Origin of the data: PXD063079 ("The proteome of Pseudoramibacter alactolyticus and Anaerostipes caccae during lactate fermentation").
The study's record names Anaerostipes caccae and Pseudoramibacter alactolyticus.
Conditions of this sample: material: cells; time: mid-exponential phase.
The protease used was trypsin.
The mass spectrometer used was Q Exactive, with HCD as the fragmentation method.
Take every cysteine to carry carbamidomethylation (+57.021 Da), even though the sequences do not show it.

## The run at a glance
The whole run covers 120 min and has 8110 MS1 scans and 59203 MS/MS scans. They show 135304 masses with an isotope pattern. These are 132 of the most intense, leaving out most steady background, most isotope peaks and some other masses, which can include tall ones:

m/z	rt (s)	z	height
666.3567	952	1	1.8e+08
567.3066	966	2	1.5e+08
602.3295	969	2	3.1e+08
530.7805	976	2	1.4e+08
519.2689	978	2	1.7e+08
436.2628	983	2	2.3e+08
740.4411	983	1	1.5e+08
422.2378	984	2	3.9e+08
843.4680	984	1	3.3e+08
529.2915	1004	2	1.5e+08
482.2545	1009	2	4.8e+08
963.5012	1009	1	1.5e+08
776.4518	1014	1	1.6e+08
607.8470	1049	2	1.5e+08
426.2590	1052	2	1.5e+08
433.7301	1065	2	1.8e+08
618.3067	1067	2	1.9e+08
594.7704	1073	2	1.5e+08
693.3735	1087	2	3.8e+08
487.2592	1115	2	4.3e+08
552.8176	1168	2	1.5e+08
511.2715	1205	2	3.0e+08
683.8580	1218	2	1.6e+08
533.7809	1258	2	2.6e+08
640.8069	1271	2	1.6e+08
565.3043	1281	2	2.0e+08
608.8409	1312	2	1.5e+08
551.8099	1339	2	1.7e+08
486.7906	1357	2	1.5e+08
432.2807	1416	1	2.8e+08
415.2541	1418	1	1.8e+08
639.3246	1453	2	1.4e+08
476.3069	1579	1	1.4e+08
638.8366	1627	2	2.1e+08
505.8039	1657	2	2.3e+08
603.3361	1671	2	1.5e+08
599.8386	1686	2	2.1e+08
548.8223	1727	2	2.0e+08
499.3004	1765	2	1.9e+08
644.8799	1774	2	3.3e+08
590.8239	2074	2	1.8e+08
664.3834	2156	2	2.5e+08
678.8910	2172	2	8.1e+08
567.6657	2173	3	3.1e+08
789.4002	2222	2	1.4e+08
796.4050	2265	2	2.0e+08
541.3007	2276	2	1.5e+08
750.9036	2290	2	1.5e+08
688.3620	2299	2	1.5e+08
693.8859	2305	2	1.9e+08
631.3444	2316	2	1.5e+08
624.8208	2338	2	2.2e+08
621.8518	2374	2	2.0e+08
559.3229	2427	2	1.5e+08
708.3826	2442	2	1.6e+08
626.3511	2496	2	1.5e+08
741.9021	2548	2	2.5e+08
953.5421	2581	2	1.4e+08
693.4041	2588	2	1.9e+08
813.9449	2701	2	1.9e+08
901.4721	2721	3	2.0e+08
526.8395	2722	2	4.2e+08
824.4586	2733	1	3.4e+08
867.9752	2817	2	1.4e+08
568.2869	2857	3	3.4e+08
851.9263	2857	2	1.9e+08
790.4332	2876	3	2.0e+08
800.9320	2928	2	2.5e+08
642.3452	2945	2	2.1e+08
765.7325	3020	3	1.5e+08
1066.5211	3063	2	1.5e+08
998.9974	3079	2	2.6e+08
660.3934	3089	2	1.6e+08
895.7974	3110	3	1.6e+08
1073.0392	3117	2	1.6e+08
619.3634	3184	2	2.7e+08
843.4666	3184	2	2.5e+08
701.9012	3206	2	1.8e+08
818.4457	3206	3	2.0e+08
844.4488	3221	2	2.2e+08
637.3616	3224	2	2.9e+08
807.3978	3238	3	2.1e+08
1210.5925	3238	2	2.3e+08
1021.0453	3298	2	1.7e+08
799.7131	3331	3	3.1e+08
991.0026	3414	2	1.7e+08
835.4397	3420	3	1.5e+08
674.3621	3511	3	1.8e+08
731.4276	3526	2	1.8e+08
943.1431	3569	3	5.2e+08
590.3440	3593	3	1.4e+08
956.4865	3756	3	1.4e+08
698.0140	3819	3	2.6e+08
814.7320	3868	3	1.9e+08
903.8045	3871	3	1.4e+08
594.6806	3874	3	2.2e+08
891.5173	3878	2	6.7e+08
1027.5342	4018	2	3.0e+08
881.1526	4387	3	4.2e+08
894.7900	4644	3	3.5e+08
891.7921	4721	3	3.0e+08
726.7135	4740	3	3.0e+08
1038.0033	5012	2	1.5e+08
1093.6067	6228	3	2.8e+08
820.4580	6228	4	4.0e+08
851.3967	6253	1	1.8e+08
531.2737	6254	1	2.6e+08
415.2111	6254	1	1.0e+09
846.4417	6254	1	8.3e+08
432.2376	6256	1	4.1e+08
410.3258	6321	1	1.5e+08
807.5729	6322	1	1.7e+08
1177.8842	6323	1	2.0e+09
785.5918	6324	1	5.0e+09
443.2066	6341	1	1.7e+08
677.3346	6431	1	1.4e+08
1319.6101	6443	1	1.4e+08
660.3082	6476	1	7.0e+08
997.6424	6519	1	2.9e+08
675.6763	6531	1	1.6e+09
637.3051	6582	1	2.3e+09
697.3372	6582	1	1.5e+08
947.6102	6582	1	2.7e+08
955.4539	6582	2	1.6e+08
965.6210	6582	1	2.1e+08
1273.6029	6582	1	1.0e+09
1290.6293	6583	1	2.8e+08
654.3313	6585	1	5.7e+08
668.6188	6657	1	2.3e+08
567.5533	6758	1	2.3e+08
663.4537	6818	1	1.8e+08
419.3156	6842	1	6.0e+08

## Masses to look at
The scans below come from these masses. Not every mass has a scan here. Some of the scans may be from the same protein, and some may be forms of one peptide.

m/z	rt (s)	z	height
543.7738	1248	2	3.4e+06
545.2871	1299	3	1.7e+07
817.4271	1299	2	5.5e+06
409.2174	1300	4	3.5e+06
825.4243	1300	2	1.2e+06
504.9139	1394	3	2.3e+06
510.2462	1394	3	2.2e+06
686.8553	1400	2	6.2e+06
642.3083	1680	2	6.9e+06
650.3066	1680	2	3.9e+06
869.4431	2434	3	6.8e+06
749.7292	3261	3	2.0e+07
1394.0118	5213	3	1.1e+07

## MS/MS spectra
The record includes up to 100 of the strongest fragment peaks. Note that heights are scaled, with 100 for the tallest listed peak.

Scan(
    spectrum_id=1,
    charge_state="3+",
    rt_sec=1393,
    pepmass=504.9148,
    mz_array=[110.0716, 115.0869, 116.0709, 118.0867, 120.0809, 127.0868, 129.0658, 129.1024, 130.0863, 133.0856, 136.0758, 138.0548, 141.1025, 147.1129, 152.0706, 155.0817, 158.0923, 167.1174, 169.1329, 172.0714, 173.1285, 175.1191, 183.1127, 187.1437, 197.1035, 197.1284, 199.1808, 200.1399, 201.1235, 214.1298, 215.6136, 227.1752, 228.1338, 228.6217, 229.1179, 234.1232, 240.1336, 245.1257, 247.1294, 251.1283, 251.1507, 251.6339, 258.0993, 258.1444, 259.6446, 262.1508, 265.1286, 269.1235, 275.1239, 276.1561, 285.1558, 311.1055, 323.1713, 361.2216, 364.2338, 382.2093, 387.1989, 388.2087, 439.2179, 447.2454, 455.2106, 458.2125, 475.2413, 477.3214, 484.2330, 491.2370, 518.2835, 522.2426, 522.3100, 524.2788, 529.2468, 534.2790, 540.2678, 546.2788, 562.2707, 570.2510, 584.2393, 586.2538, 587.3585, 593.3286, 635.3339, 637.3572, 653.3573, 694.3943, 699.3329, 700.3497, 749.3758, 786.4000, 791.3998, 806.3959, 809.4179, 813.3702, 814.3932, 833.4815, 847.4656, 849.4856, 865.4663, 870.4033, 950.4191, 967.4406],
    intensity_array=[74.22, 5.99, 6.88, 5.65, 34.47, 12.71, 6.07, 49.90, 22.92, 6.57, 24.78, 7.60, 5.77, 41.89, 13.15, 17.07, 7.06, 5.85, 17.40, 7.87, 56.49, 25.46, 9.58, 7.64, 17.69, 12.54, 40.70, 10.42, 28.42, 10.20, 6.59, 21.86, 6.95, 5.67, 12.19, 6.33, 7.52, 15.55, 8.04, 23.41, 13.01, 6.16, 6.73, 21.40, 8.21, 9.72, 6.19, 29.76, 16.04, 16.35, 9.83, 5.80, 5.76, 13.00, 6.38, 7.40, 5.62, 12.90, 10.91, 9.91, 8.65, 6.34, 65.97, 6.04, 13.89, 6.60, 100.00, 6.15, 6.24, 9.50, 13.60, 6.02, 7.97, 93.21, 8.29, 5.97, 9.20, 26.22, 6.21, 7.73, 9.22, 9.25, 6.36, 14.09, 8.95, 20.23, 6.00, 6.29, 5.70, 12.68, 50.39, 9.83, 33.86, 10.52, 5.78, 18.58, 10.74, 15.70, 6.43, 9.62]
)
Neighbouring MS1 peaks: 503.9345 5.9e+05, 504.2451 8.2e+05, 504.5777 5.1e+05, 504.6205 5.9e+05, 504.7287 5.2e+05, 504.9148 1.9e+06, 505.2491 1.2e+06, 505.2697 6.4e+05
Likeliest peptide: GRFNAPGNIM[Oxidation]YEK
Confidence: near certain, 99%
Matched peaks:
- 120.0809: Imm-F
- 129.1024: y1-H2O
- 130.0863: y1-NH3
- 136.0758: Imm-Y
- 147.1129: y1
- 197.1035: b2-NH3
- 214.1298: b2
- 229.1179: b4-H2O 2+
- 258.1444: y2-H2O
- 265.1286: b5-NH3 2+
- 269.1235: internal-PGN
- 276.1561: y2
- 285.1558: internal-GNI
- 382.2093: internal-PGNI
- 439.2179: y3
- 447.2454: a4
- 458.2125: b4-NH3
- 475.2413: b4
- 484.2330: y8 2+
- 518.2835: a5
- 529.2468: b5-NH3
- 546.2788: b5
- 586.2538: y4
- 699.3329: y5
- 700.3497: b7
- 786.4000: a8
- 813.3702: y6
- 814.3932: b8
- 870.4033: y7
- 950.4191: y8-NH3

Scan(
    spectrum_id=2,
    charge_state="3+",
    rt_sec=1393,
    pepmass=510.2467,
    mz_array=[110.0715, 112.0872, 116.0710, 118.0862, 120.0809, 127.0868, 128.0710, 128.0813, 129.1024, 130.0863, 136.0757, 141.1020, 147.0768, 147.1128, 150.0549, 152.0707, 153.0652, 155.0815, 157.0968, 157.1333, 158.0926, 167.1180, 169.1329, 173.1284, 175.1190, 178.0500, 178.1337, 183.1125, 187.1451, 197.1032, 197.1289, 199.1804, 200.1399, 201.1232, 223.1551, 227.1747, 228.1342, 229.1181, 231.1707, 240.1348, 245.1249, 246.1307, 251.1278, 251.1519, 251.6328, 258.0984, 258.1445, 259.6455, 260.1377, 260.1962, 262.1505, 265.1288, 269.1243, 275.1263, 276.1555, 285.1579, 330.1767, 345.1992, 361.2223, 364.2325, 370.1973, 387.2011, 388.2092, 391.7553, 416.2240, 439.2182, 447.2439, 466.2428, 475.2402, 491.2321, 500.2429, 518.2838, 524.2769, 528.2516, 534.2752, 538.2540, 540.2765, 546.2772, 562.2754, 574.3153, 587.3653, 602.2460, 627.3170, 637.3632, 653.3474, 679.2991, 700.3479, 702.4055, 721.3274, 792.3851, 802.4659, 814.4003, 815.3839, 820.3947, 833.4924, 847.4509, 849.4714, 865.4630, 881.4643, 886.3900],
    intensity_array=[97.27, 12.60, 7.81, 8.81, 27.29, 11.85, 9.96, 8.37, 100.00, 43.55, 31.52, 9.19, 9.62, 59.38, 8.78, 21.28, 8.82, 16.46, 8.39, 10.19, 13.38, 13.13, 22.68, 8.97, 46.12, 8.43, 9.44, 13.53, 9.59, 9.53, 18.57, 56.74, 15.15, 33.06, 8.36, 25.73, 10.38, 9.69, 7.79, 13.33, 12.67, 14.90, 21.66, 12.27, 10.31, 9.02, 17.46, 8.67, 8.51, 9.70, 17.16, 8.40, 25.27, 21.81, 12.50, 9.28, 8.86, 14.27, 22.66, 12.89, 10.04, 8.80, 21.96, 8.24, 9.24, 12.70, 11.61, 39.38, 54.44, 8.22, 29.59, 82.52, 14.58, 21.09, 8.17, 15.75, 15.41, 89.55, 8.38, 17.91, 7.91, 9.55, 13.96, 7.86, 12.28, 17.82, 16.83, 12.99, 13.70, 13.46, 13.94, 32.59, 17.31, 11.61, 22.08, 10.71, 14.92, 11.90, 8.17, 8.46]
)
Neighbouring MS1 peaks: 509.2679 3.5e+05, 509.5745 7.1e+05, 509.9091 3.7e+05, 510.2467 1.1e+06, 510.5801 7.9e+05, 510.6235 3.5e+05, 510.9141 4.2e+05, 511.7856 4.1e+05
Compared with scan 1, this peptide measures about 16.00 Da heavier. The peaks in common include scan 1's b4, b5, b7, b8, y1, y2 and y3. Shifted by that mass: that scan's y4 to 602.2460, y7 to 886.3900.
Likeliest peptide: GRFNAPGNIM[Dioxidation]YEK
Confidence: very likely, 90%
Matched peaks:
- 112.0872: Imm-R-NH3
- 120.0809: Imm-F
- 129.1024: y1-H2O
- 130.0863: y1-NH3
- 136.0757: Imm-Y
- 147.1128: y1
- 197.1032: b2-NH3
- 229.1181: b4-H2O 2+
- 258.1445: y2-H2O
- 265.1288: b5-NH3 2+
- 269.1243: internal-PGN
- 276.1555: y2
- 439.2182: y3
- 447.2439: a4
- 475.2402: b4
- 518.2838: a5
- 546.2772: b5
- 602.2460: y4
- 700.3479: b7
- 814.4003: b8
- 886.3900: y7

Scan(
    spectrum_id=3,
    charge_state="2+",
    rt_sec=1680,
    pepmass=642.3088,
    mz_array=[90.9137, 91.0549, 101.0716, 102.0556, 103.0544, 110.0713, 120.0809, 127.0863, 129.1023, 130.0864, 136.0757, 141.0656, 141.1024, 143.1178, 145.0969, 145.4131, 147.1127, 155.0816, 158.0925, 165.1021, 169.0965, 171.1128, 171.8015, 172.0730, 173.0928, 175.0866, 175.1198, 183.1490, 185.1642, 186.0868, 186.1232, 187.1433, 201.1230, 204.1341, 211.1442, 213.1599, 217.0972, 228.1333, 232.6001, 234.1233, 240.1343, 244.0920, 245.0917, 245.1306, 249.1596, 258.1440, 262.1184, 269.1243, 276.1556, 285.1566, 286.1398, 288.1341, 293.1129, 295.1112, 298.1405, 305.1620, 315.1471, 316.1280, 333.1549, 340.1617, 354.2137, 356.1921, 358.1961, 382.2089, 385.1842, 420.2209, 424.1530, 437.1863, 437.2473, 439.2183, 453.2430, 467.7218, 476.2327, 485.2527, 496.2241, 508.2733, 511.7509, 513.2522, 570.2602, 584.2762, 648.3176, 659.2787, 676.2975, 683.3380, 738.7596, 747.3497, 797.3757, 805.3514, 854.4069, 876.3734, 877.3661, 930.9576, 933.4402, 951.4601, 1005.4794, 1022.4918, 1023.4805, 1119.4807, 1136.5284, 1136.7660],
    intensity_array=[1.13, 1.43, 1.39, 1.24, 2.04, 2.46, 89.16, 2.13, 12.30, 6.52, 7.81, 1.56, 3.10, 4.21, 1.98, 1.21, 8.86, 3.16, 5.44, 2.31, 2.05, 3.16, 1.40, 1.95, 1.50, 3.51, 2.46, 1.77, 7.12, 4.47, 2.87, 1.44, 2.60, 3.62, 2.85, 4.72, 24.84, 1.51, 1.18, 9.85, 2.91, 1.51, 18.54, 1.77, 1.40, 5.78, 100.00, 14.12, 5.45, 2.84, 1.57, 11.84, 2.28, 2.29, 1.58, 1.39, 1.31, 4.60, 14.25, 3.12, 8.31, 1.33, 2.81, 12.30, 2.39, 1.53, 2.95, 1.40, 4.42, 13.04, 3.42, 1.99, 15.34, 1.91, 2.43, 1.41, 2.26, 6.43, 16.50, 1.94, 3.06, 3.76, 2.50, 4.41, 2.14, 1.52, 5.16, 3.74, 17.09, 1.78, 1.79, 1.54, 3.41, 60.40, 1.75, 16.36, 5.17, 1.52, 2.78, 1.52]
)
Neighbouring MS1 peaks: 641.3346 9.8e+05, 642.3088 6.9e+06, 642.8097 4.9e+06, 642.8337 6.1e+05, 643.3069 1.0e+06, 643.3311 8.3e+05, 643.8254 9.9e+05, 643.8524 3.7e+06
Compared with scan 1, the neutral mass is about 229.12 Da lighter. The peaks in common include that scan's y1, y2 and y3.
Likeliest peptide: FNAPGNIMYEK
Confidence: near certain, 99%
Matched peaks:
- 102.0556: Imm-E
- 120.0809: Imm-F
- 127.0863: internal-PG-CO
- 129.1023: y1-H2O
- 130.0864: y1-NH3
- 136.0757: Imm-Y
- 141.1024: internal-AP-CO
- 147.1127: y1
- 155.0816: internal-PG
- 158.0925: internal-NA-CO
- 169.0965: internal-AP
- 172.0730: internal-GN
- 186.0868: internal-NA
- 228.1333: internal-NI
- 234.1233: a2
- 245.0917: b2-NH3
- 245.1306: internal-IM
- 258.1440: y2-H2O
- 262.1184: b2
- 269.1243: internal-PGN
- 276.1556: y2
- 285.1566: internal-GNI
- 293.1129: internal-YE
- 295.1112: internal-MY
- 305.1620: a3
- 315.1471: b3-H2O
- 316.1280: b3-NH3
- 333.1549: b3
- 340.1617: internal-NAPG
- 382.2089: internal-PGNI
- 424.1530: internal-MYE
- 439.2183: y3
- 467.7218: y8-NH3 2+
- 476.2327: y8 2+
- 511.7509: y9 2+
- 570.2602: y4
- 683.3380: y5
- 854.4069: y7
- 933.4402: y8-H2O
- 951.4601: y8
- 1022.4918: y9
- 1119.4807: b10-H2O
- 1136.5284: y10

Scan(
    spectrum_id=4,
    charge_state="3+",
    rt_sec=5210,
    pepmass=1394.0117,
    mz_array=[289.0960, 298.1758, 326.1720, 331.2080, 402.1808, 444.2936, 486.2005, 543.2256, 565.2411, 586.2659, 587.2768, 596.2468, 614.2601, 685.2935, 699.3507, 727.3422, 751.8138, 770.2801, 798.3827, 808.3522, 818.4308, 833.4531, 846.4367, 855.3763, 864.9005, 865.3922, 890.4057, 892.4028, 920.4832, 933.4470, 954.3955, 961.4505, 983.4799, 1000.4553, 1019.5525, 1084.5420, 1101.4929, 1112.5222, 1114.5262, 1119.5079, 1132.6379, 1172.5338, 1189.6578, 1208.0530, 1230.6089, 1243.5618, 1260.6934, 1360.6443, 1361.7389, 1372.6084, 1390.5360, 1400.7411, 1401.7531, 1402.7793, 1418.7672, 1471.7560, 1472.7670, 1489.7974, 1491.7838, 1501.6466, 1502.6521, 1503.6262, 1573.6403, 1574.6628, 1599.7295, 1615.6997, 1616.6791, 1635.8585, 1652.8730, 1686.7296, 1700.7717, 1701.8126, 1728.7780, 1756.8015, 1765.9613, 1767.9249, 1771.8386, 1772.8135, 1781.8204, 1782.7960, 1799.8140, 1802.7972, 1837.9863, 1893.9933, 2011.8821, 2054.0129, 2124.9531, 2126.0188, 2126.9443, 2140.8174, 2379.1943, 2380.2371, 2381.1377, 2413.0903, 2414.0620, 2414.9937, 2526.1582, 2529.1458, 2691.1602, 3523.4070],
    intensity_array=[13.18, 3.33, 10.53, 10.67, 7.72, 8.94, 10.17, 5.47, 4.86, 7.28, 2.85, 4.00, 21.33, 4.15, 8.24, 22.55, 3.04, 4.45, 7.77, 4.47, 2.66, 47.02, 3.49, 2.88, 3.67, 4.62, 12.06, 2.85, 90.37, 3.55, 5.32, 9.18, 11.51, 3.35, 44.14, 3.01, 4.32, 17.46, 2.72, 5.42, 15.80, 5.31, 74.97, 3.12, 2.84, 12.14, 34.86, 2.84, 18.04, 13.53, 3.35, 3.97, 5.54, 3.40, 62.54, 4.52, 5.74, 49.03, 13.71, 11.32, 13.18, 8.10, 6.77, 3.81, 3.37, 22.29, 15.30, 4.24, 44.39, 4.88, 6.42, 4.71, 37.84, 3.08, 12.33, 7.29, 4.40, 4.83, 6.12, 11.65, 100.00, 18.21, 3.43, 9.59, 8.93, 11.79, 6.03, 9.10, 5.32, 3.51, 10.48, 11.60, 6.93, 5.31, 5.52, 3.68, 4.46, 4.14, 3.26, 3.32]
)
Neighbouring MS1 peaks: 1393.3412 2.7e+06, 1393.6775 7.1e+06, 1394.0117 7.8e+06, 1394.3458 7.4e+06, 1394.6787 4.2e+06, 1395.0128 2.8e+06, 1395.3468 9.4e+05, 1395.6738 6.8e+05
Likeliest peptide: ILFEDEVHEMEENLAPDICGALYAGTAGLVSPYELGVR picked at isotope +2
Confidence: near certain, 99%
Matched peaks:
- 289.0960: internal-CGA
- 326.1720: internal-PDI
- 331.2080: y3
- 402.1808: internal-ICGA
- 444.2936: y4
- 486.2005: internal-PDIC
- 543.2256: internal-PDICG
- 614.2601: internal-PDICGA
- 808.3522: b13 2+
- 818.4308: y16-NH3 2+
- 833.4531: y7
- 846.4367: b7
- 864.9005: b14 2+
- 920.4832: y8
- 983.4799: b8
- 1019.5525: y9
- 1112.5222: b9
- 1132.6379: y10
- 1189.6578: y11
- 1243.5618: b10
- 1260.6934: y12
- 1361.7389: y13
- 1372.6084: b11
- 1400.7411: y14-H2O
- 1401.7531: y14-NH3
- 1418.7672: y14
- 1472.7670: y15-NH3
- 1489.7974: y15
- 1501.6466: b12
- 1502.6521: b12 isotope
- 1615.6997: b13
- 1635.8585: y16-NH3
- 1652.8730: y16
- 1728.7780: b14
- 1765.9613: y17
- 1771.8386: y33-H2O 2+
- 1781.8204: b15-H2O
- 1782.7960: b15-NH3
- 1799.8140: b15
- 1893.9933: y19
- 2011.8821: b17
- 2054.0129: y20
- 2124.9531: b18
- 2379.1943: y23
- 2413.0903: b21
- 2526.1582: b22

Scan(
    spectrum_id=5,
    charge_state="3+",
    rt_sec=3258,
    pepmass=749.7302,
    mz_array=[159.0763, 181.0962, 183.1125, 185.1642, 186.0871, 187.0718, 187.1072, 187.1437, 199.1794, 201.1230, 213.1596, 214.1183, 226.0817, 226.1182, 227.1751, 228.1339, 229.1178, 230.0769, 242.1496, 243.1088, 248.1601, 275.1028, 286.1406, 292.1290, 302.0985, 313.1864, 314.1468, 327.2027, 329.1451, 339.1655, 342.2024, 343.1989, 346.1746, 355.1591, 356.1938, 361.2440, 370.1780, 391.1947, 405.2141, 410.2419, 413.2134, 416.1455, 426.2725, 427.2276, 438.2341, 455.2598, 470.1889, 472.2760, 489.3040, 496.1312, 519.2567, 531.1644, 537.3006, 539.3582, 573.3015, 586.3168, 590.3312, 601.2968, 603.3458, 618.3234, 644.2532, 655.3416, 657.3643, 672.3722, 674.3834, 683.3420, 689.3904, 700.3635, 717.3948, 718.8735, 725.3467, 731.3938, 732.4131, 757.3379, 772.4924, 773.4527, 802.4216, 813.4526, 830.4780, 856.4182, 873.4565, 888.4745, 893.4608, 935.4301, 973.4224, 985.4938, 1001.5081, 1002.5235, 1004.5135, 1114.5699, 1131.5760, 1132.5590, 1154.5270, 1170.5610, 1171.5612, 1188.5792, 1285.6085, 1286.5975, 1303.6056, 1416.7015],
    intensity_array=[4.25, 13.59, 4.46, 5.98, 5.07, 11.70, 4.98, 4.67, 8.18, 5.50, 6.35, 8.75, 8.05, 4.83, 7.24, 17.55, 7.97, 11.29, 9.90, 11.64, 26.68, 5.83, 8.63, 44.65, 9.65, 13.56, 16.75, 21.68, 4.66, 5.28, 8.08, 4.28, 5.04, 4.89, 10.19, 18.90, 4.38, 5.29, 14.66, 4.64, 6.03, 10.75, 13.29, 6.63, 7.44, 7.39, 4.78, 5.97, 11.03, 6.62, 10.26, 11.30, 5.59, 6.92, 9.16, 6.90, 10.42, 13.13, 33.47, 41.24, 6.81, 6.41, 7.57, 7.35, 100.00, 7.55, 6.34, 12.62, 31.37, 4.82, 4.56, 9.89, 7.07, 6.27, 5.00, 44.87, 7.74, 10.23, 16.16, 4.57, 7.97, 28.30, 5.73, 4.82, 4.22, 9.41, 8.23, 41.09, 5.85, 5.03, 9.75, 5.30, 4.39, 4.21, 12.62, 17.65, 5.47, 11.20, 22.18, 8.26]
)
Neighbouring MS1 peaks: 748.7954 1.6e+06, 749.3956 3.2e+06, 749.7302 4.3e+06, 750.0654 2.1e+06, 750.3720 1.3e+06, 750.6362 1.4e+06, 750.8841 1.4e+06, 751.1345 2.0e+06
Likeliest peptide: YQLNVVLLDGENDVANQITK picked at isotope +1
Confidence: near certain, 99%
Matched peaks:
- 159.0763: internal-GE-CO
- 185.1642: internal-VL-CO
- 186.0871: internal-AN
- 187.0718: internal-GE
- 199.1794: internal-LL-CO
- 201.1230: internal-LD-CO
- 213.1596: internal-VL
- 214.1183: internal-NV
- 227.1751: internal-LL
- 228.1339: internal-LN
- 229.1178: internal-LD
- 230.0769: internal-ND
- 242.1496: internal-QL
- 243.1088: internal-NQ
- 248.1601: y2
- 275.1028: b2-NH3
- 286.1406: internal-LDG
- 292.1290: b2
- 302.0985: internal-DGE
- 313.1864: internal-NVV
- 314.1468: internal-ANQ
- 327.2027: internal-LNV
- 329.1451: internal-NDV
- 342.2024: internal-LLD
- 343.1989: internal-QIT
- 356.1938: internal-QLN
- 361.2440: y3
- 405.2141: b3
- 413.2134: internal-VANQ
- 426.2725: internal-LNVV
- 427.2276: internal-ANQI
- 455.2598: internal-QLNV
- 472.2760: y4-NH3
- 489.3040: y4
- 519.2567: b4
- 586.3168: y5-NH3
- 590.3312: a5
- 601.2968: b5-NH3
- 603.3458: y5
- 618.3234: b5
- 657.3643: y6-NH3
- 674.3834: y6
- 700.3635: b6-NH3
- 717.3948: b6
- 773.4527: y7
- 813.4526: b7-NH3
- 830.4780: b7
- 888.4745: y8
- 985.4938: y9-NH3
- 1002.5235: y9
- 1131.5760: y10
- 1171.5612: y11-NH3
- 1188.5792: y11
- 1285.6085: y12-H2O
- 1286.5975: y12-NH3
- 1303.6056: y12
- 1416.7015: y13

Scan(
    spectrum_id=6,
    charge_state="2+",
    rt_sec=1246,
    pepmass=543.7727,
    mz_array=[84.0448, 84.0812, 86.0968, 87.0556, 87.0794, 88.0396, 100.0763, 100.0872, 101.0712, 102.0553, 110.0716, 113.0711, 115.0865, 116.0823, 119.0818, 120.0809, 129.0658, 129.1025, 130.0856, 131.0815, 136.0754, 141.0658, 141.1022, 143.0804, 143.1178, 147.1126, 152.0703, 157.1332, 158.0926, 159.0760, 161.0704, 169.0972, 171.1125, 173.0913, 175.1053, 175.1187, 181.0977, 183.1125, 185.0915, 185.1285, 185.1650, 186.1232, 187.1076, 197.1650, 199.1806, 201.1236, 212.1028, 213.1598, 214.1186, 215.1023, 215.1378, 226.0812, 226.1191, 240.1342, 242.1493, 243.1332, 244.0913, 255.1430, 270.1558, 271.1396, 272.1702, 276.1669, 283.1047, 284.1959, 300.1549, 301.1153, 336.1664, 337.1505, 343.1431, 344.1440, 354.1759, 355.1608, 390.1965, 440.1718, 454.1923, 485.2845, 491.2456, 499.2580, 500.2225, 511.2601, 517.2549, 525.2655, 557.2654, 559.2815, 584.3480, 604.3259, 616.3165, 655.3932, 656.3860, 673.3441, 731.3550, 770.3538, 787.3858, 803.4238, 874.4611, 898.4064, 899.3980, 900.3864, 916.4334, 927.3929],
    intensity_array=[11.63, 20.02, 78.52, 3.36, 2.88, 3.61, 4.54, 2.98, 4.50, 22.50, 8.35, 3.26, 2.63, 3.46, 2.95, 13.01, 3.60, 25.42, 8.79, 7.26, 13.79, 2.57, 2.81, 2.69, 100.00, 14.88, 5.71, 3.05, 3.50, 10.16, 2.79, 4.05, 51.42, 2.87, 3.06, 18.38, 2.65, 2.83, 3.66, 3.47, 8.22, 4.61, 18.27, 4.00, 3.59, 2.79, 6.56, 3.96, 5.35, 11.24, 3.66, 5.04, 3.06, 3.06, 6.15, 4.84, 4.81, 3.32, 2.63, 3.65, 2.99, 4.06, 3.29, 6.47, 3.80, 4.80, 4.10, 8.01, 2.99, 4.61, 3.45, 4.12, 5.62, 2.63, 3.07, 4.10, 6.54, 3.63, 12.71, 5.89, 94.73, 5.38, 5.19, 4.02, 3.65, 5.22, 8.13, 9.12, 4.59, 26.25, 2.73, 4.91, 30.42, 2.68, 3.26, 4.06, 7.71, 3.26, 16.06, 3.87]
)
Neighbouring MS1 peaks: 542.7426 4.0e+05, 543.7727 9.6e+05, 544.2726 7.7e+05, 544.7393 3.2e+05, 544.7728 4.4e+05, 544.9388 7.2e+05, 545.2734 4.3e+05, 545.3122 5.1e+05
Likeliest peptide: GLENGVPNMR
Confidence: near certain, 99%
Matched peaks:
- 84.0448: Imm-E-H2O
- 86.0968: Imm-L/I
- 87.0556: Imm-N
- 102.0553: Imm-E
- 143.1178: a2
- 158.0926: y1-NH3
- 171.1125: b2
- 175.1187: y1
- 212.1028: internal-PN
- 215.1378: internal-LE-CO
- 226.0812: internal-EN-H2O
- 243.1332: internal-LE
- 244.0913: internal-EN
- 271.1396: internal-NGV
- 283.1047: internal-ENG-H2O
- 300.1549: b3
- 301.1153: internal-ENG
- 343.1431: internal-PNM
- 454.1923: b5-NH3
- 500.2225: y4-NH3
- 517.2549: y4
- 616.3165: y5
- 673.3441: y6
- 770.3538: y7-NH3
- 787.3858: y7
- 899.3980: y8-NH3
- 916.4334: y8

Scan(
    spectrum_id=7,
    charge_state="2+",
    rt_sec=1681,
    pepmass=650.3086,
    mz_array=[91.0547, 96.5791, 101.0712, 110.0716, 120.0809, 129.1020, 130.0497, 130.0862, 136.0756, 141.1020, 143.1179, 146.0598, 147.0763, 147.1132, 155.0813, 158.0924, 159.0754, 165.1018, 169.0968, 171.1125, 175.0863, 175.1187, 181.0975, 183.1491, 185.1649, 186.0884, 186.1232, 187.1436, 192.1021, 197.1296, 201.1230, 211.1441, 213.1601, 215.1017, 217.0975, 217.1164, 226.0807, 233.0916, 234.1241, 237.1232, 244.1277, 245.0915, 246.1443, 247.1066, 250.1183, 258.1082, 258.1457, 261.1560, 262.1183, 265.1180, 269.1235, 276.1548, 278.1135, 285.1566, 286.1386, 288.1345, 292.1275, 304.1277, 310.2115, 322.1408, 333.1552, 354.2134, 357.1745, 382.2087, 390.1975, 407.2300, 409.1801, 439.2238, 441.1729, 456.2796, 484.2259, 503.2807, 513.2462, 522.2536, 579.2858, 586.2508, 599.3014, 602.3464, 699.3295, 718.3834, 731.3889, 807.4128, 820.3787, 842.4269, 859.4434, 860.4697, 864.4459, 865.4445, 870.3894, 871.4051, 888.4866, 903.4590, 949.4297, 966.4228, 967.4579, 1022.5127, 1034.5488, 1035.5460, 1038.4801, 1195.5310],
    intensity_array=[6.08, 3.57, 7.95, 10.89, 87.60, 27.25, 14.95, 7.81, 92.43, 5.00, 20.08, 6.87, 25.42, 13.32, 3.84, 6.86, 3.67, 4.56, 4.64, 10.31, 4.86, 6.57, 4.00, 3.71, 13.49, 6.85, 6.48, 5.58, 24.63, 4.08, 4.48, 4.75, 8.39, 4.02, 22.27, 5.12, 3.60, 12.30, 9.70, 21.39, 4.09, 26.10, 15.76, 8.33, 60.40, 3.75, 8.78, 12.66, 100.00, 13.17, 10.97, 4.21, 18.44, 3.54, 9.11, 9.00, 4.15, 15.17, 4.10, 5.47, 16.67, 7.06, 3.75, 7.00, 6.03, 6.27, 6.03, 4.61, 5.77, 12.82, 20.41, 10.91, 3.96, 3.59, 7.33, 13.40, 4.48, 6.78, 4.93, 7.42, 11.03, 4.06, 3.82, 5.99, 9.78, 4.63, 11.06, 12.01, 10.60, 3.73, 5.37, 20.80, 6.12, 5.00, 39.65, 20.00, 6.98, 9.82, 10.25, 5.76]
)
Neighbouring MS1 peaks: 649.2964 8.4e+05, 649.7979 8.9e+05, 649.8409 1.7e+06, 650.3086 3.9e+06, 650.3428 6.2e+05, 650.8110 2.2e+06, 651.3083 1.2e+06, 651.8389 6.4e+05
Relative to scan 3, the neutral mass is about 16.00 Da heavier. Shared peaks include scan 3's b2, b3, y1, y2 and y3. Shifted by that mass, divided by the ion's charge: that scan's y4 to 586.2508, y5 to 699.3295, y7 to 870.3894, y8 to 967.4579, y8 2+ to 484.2259.
Likeliest peptide: FNAPGNIM[Oxidation]YEK
Confidence: near certain, 99%
Matched peaks:
- 120.0809: Imm-F
- 129.1020: y1-H2O
- 130.0862: y1-NH3
- 136.0756: Imm-Y
- 147.1132: y1
- 234.1241: a2
- 245.0915: b2-NH3
- 258.1457: y2-H2O
- 262.1183: b2
- 269.1235: internal-PGN
- 276.1548: y2
- 285.1566: internal-GNI
- 333.1552: b3
- 382.2087: internal-PGNI
- 439.2238: y3
- 484.2259: y8 2+
- 522.2536: y4-CH4SO
- 586.2508: y4
- 699.3295: y5
- 870.3894: y7
- 903.4590: y8-CH4SO
- 949.4297: y8-H2O
- 967.4579: y8
- 1038.4801: y9

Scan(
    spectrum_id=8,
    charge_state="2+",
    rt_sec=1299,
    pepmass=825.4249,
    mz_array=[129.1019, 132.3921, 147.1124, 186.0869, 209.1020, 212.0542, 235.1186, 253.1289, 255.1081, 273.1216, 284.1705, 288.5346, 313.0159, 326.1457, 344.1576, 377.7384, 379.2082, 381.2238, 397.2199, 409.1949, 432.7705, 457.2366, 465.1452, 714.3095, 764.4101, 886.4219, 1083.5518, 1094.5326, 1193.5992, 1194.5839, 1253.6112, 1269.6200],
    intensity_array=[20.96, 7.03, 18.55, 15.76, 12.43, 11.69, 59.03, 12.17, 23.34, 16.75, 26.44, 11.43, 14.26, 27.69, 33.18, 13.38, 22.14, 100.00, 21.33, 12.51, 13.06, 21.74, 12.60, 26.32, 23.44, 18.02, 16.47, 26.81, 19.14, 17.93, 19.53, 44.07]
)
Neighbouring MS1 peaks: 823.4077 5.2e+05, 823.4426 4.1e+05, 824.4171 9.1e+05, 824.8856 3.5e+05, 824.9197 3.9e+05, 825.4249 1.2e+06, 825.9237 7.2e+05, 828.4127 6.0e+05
Likeliest peptide: ANSAIVH[Oxidation]AGFDAVPHK
Confidence: toss-up, 45%
Not ruled out: ANSAIVHAGFDAVP[Oxidation]HK [long shot, 15%]
The site of the modification is ambiguous.
Matched peaks for the leading candidate:
- 129.1019: y1-H2O
- 147.1124: y1
- 186.0869: b2
- 235.1186: internal-PH
- 253.1289: internal-VH[Oxidation]
- 255.1081: b3-H2O
- 273.1216: b3
- 284.1705: y2
- 326.1457: b4-H2O
- 344.1576: b4
- 381.2238: y3
- 457.2366: b5
- 1094.5326: y10
- 1193.5992: y11
- 1269.6200: b13

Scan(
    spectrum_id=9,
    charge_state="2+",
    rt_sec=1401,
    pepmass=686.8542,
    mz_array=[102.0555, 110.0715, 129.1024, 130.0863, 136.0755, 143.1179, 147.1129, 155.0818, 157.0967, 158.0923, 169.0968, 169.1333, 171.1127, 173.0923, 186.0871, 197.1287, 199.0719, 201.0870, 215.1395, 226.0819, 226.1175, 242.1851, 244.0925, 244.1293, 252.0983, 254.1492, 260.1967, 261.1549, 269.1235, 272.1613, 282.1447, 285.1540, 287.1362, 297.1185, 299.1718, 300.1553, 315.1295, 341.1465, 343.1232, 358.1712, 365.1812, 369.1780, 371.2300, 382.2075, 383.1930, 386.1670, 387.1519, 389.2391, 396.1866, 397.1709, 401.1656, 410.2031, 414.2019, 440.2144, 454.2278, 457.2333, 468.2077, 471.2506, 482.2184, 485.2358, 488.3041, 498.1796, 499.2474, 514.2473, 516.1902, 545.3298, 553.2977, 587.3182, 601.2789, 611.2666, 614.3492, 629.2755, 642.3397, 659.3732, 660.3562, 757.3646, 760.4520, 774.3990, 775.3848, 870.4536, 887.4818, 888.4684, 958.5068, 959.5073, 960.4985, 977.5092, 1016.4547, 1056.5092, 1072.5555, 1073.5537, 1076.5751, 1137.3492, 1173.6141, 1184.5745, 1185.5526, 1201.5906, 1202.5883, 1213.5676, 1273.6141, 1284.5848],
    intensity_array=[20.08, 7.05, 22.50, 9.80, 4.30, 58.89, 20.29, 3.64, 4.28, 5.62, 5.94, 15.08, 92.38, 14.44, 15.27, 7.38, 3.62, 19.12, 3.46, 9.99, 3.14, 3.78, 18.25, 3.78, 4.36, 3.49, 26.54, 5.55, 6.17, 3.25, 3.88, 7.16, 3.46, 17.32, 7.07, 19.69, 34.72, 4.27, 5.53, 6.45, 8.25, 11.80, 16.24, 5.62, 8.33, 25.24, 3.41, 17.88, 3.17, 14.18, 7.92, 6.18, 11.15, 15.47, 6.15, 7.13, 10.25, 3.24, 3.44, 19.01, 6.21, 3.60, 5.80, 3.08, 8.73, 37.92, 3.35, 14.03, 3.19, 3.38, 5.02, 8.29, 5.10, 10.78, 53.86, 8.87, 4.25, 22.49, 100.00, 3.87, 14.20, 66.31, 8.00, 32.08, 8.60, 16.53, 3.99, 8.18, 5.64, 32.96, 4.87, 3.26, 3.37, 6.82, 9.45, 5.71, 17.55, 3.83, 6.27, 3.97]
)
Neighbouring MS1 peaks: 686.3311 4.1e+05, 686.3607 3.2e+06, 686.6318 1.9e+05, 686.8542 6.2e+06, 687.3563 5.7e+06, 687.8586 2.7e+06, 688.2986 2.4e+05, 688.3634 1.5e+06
Likeliest peptide: VAENAIDN[Deamidated]GVELK
Confidence: near certain, 98%
Matched peaks:
- 102.0555: Imm-E
- 129.1024: y1-H2O
- 130.0863: y1-NH3
- 143.1179: a2
- 147.1129: y1
- 157.0967: internal-GV
- 158.0923: internal-NA-CO
- 171.1127: b2
- 173.0923: internal-AE-CO
- 186.0871: internal-NA
- 201.0870: internal-AE
- 226.0819: internal-EN-H2O
- 242.1851: y2-H2O
- 244.0925: internal-EN
- 260.1967: y2
- 272.1613: a3
- 282.1447: b3-H2O
- 297.1185: internal-AEN-H2O
- 299.1718: internal-NAI
- 300.1553: b3
- 315.1295: internal-AEN
- 371.2300: y3-H2O
- 386.1670: internal-AENA
- 387.1519: internal-DN[Deamidated]GV
- 389.2391: y3
- 396.1866: b4-H2O
- 397.1709: b4-NH3
- 401.1656: internal-IDN[Deamidated]G
- 414.2019: b4
- 468.2077: b5-NH3
- 471.2506: y9-H2O 2+
- 485.2358: b5
- 488.3041: y4
- 545.3298: y5
- 642.3397: y6-H2O
- 660.3562: y6
- 775.3848: y7
- 870.4536: y8-H2O
- 888.4684: y8
- 959.5073: y9
- 1073.5537: y10
- 1184.5745: y11-H2O
- 1202.5883: y11

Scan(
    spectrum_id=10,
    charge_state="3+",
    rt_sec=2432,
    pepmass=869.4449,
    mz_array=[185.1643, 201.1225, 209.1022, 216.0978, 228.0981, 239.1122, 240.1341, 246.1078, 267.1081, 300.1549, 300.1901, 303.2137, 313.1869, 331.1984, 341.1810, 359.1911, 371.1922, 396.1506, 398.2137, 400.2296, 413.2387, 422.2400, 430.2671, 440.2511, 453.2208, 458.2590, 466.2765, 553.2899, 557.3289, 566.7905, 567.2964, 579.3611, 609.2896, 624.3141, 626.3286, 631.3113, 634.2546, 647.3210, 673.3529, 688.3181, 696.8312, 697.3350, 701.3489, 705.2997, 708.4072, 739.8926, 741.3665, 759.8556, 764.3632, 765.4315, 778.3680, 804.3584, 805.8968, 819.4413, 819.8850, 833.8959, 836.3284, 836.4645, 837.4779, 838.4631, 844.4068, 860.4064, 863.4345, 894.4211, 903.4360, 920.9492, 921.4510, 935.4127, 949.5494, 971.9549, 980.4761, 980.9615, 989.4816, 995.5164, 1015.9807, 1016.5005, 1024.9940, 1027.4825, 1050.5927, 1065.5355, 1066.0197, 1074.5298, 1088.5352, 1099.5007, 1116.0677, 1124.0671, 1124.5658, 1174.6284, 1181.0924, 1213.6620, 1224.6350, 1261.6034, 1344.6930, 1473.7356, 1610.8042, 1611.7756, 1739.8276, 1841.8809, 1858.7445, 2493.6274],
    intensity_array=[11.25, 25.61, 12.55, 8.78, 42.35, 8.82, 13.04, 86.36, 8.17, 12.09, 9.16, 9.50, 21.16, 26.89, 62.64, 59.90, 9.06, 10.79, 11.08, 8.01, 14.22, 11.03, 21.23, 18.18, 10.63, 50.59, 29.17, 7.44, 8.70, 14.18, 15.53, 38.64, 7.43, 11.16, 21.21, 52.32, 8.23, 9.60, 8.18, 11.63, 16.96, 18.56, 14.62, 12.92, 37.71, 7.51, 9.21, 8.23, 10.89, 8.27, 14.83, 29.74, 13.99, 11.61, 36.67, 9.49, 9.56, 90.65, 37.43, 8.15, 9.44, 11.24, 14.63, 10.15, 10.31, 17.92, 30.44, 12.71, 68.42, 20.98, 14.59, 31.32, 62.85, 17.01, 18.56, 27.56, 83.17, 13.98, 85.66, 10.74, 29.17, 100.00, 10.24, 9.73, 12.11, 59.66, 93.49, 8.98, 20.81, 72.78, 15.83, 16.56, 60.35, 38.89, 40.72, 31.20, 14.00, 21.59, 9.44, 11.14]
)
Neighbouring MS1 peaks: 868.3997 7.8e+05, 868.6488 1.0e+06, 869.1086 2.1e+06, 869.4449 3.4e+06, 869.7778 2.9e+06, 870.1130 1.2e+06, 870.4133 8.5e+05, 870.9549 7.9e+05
Likeliest peptide: TGSLVVAHTEHEMYTLQELYKR picked at isotope +1
Confidence: near certain, 99%
Matched peaks:
- 201.1225: internal-SL
- 209.1022: internal-AH
- 228.0981: b3-H2O
- 239.1122: internal-HT
- 246.1078: b3
- 267.1081: internal-EH
- 300.1901: internal-SLV
- 303.2137: y2
- 331.1984: a4
- 341.1810: b4-H2O
- 359.1911: b4
- 371.1922: internal-LQE
- 396.1506: internal-EHE
- 430.2671: a5
- 440.2511: b5-H2O
- 458.2590: b5
- 466.2765: y3
- 557.3289: b6
- 566.7905: b11 2+
- 567.2964: b11 2+ isotope
- 579.3611: y4
- 631.3113: b12 2+
- 696.8312: b13 2+
- 697.3350: b13 2+ isotope
- 708.4072: y5
- 765.4315: b8
- 778.3680: b14 2+
- 805.8968: y12 2+
- 819.4413: y6-NH3
- 819.8850: b15-H2O 2+
- 836.4645: y6
- 863.4345: precursor-NH3 3+
- 920.9492: y14 2+
- 921.4510: y14 2+ isotope
- 949.5494: y7
- 980.4761: y15-H2O 2+
- 980.9615: y15-NH3 2+
- 989.4816: y15 2+
- 995.5164: b10
- 1015.9807: y16-H2O 2+
- 1016.5005: y16-NH3 2+
- 1024.9940: y16 2+
- 1050.5927: y8
- 1065.5355: y17-H2O 2+
- 1066.0197: y17-NH3 2+
- 1074.5298: y17 2+
- 1124.0671: y18 2+
- 1124.5658: y18 2+ isotope
- 1213.6620: y9
- 1261.6034: b12
- 1344.6930: y10
- 1473.7356: y11
- 1610.8042: y12
- 1739.8276: y13

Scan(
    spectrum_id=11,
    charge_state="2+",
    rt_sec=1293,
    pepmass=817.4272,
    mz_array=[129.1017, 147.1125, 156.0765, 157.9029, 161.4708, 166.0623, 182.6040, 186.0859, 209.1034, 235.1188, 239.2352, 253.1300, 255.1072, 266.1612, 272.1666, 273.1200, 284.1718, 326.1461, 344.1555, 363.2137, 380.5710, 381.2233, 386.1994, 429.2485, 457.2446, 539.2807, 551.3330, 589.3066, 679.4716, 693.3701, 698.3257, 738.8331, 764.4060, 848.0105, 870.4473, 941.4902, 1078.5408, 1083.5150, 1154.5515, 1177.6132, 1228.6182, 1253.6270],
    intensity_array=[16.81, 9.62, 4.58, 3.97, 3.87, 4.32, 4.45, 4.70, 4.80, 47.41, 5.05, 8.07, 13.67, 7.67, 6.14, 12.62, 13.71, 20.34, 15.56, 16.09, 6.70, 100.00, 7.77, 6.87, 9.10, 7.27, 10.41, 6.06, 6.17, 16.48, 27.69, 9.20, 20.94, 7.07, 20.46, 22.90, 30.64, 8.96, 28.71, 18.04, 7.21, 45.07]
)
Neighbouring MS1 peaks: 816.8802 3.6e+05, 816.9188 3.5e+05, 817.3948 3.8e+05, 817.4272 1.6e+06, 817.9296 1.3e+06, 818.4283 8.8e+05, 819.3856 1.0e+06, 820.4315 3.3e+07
Likeliest peptide: ANSAIVHAGFDAVPHK
Confidence: near certain, 99%
Matched peaks:
- 129.1017: y1-H2O
- 147.1125: y1
- 186.0859: b2
- 209.1034: internal-HA
- 235.1188: internal-PH
- 255.1072: b3-H2O
- 266.1612: y2-H2O
- 273.1200: b3
- 284.1718: y2
- 326.1461: b4-H2O
- 344.1555: b4
- 363.2137: y3-H2O
- 381.2233: y3
- 429.2485: a5
- 457.2446: b5
- 539.2807: b6-NH3
- 551.3330: y5
- 589.3066: y11 2+
- 693.3701: b7
- 764.4060: b8
- 870.4473: y8
- 941.4902: y9
- 1078.5408: y10
- 1083.5150: b11
- 1154.5515: b12
- 1177.6132: y11
- 1253.6270: b13

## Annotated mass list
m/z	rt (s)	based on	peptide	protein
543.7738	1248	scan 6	GLENGVPNMR	FAD dependent oxidoreductase (E6MJW3)
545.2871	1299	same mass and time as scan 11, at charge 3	ANSAIVHAGFDAVPHK	FAD dependent oxidoreductase (E6MJW3)
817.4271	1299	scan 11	ANSAIVHAGFDAVPHK	FAD dependent oxidoreductase (E6MJW3)
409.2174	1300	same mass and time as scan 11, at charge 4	ANSAIVHAGFDAVPHK	FAD dependent oxidoreductase (E6MJW3)
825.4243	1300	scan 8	ANSAIVH[Oxidation]AGFDAVPHK (only a guess)	FAD dependent oxidoreductase (E6MJW3), if the peptide is right
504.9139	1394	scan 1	GRFNAPGNIM[Oxidation]YEK	FAD dependent oxidoreductase (E6MJW3)
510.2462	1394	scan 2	GRFNAPGNIM[Dioxidation]YEK	FAD dependent oxidoreductase (E6MJW3)
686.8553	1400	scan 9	VAENAIDN[Deamidated]GVELK	FAD dependent oxidoreductase (E6MJW3)
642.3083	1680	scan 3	FNAPGNIMYEK	FAD dependent oxidoreductase (E6MJW3)
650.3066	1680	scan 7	FNAPGNIM[Oxidation]YEK	FAD dependent oxidoreductase (E6MJW3)
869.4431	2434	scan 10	TGSLVVAHTEHEMYTLQELYKR picked at isotope +1	FAD dependent oxidoreductase (E6MJW3)
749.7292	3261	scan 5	YQLNVVLLDGENDVANQITK picked at isotope +1	FAD dependent oxidoreductase (E6MJW3)
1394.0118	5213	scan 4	ILFEDEVHEMEENLAPDICGALYAGTAGLVSPYELGVR picked at isotope +2	FAD dependent oxidoreductase (E6MJW3)

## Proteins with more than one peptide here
- Scans 1, 2, 3, 4, 5, 6, 7, 9, 10 and 11: 8 peptides of FAD dependent oxidoreductase (HMP0721_2298, E6MJW3). These scans cover residues 44-79, 82-94 and 106-188 of its 514 residues. Scan 8 may belong here too.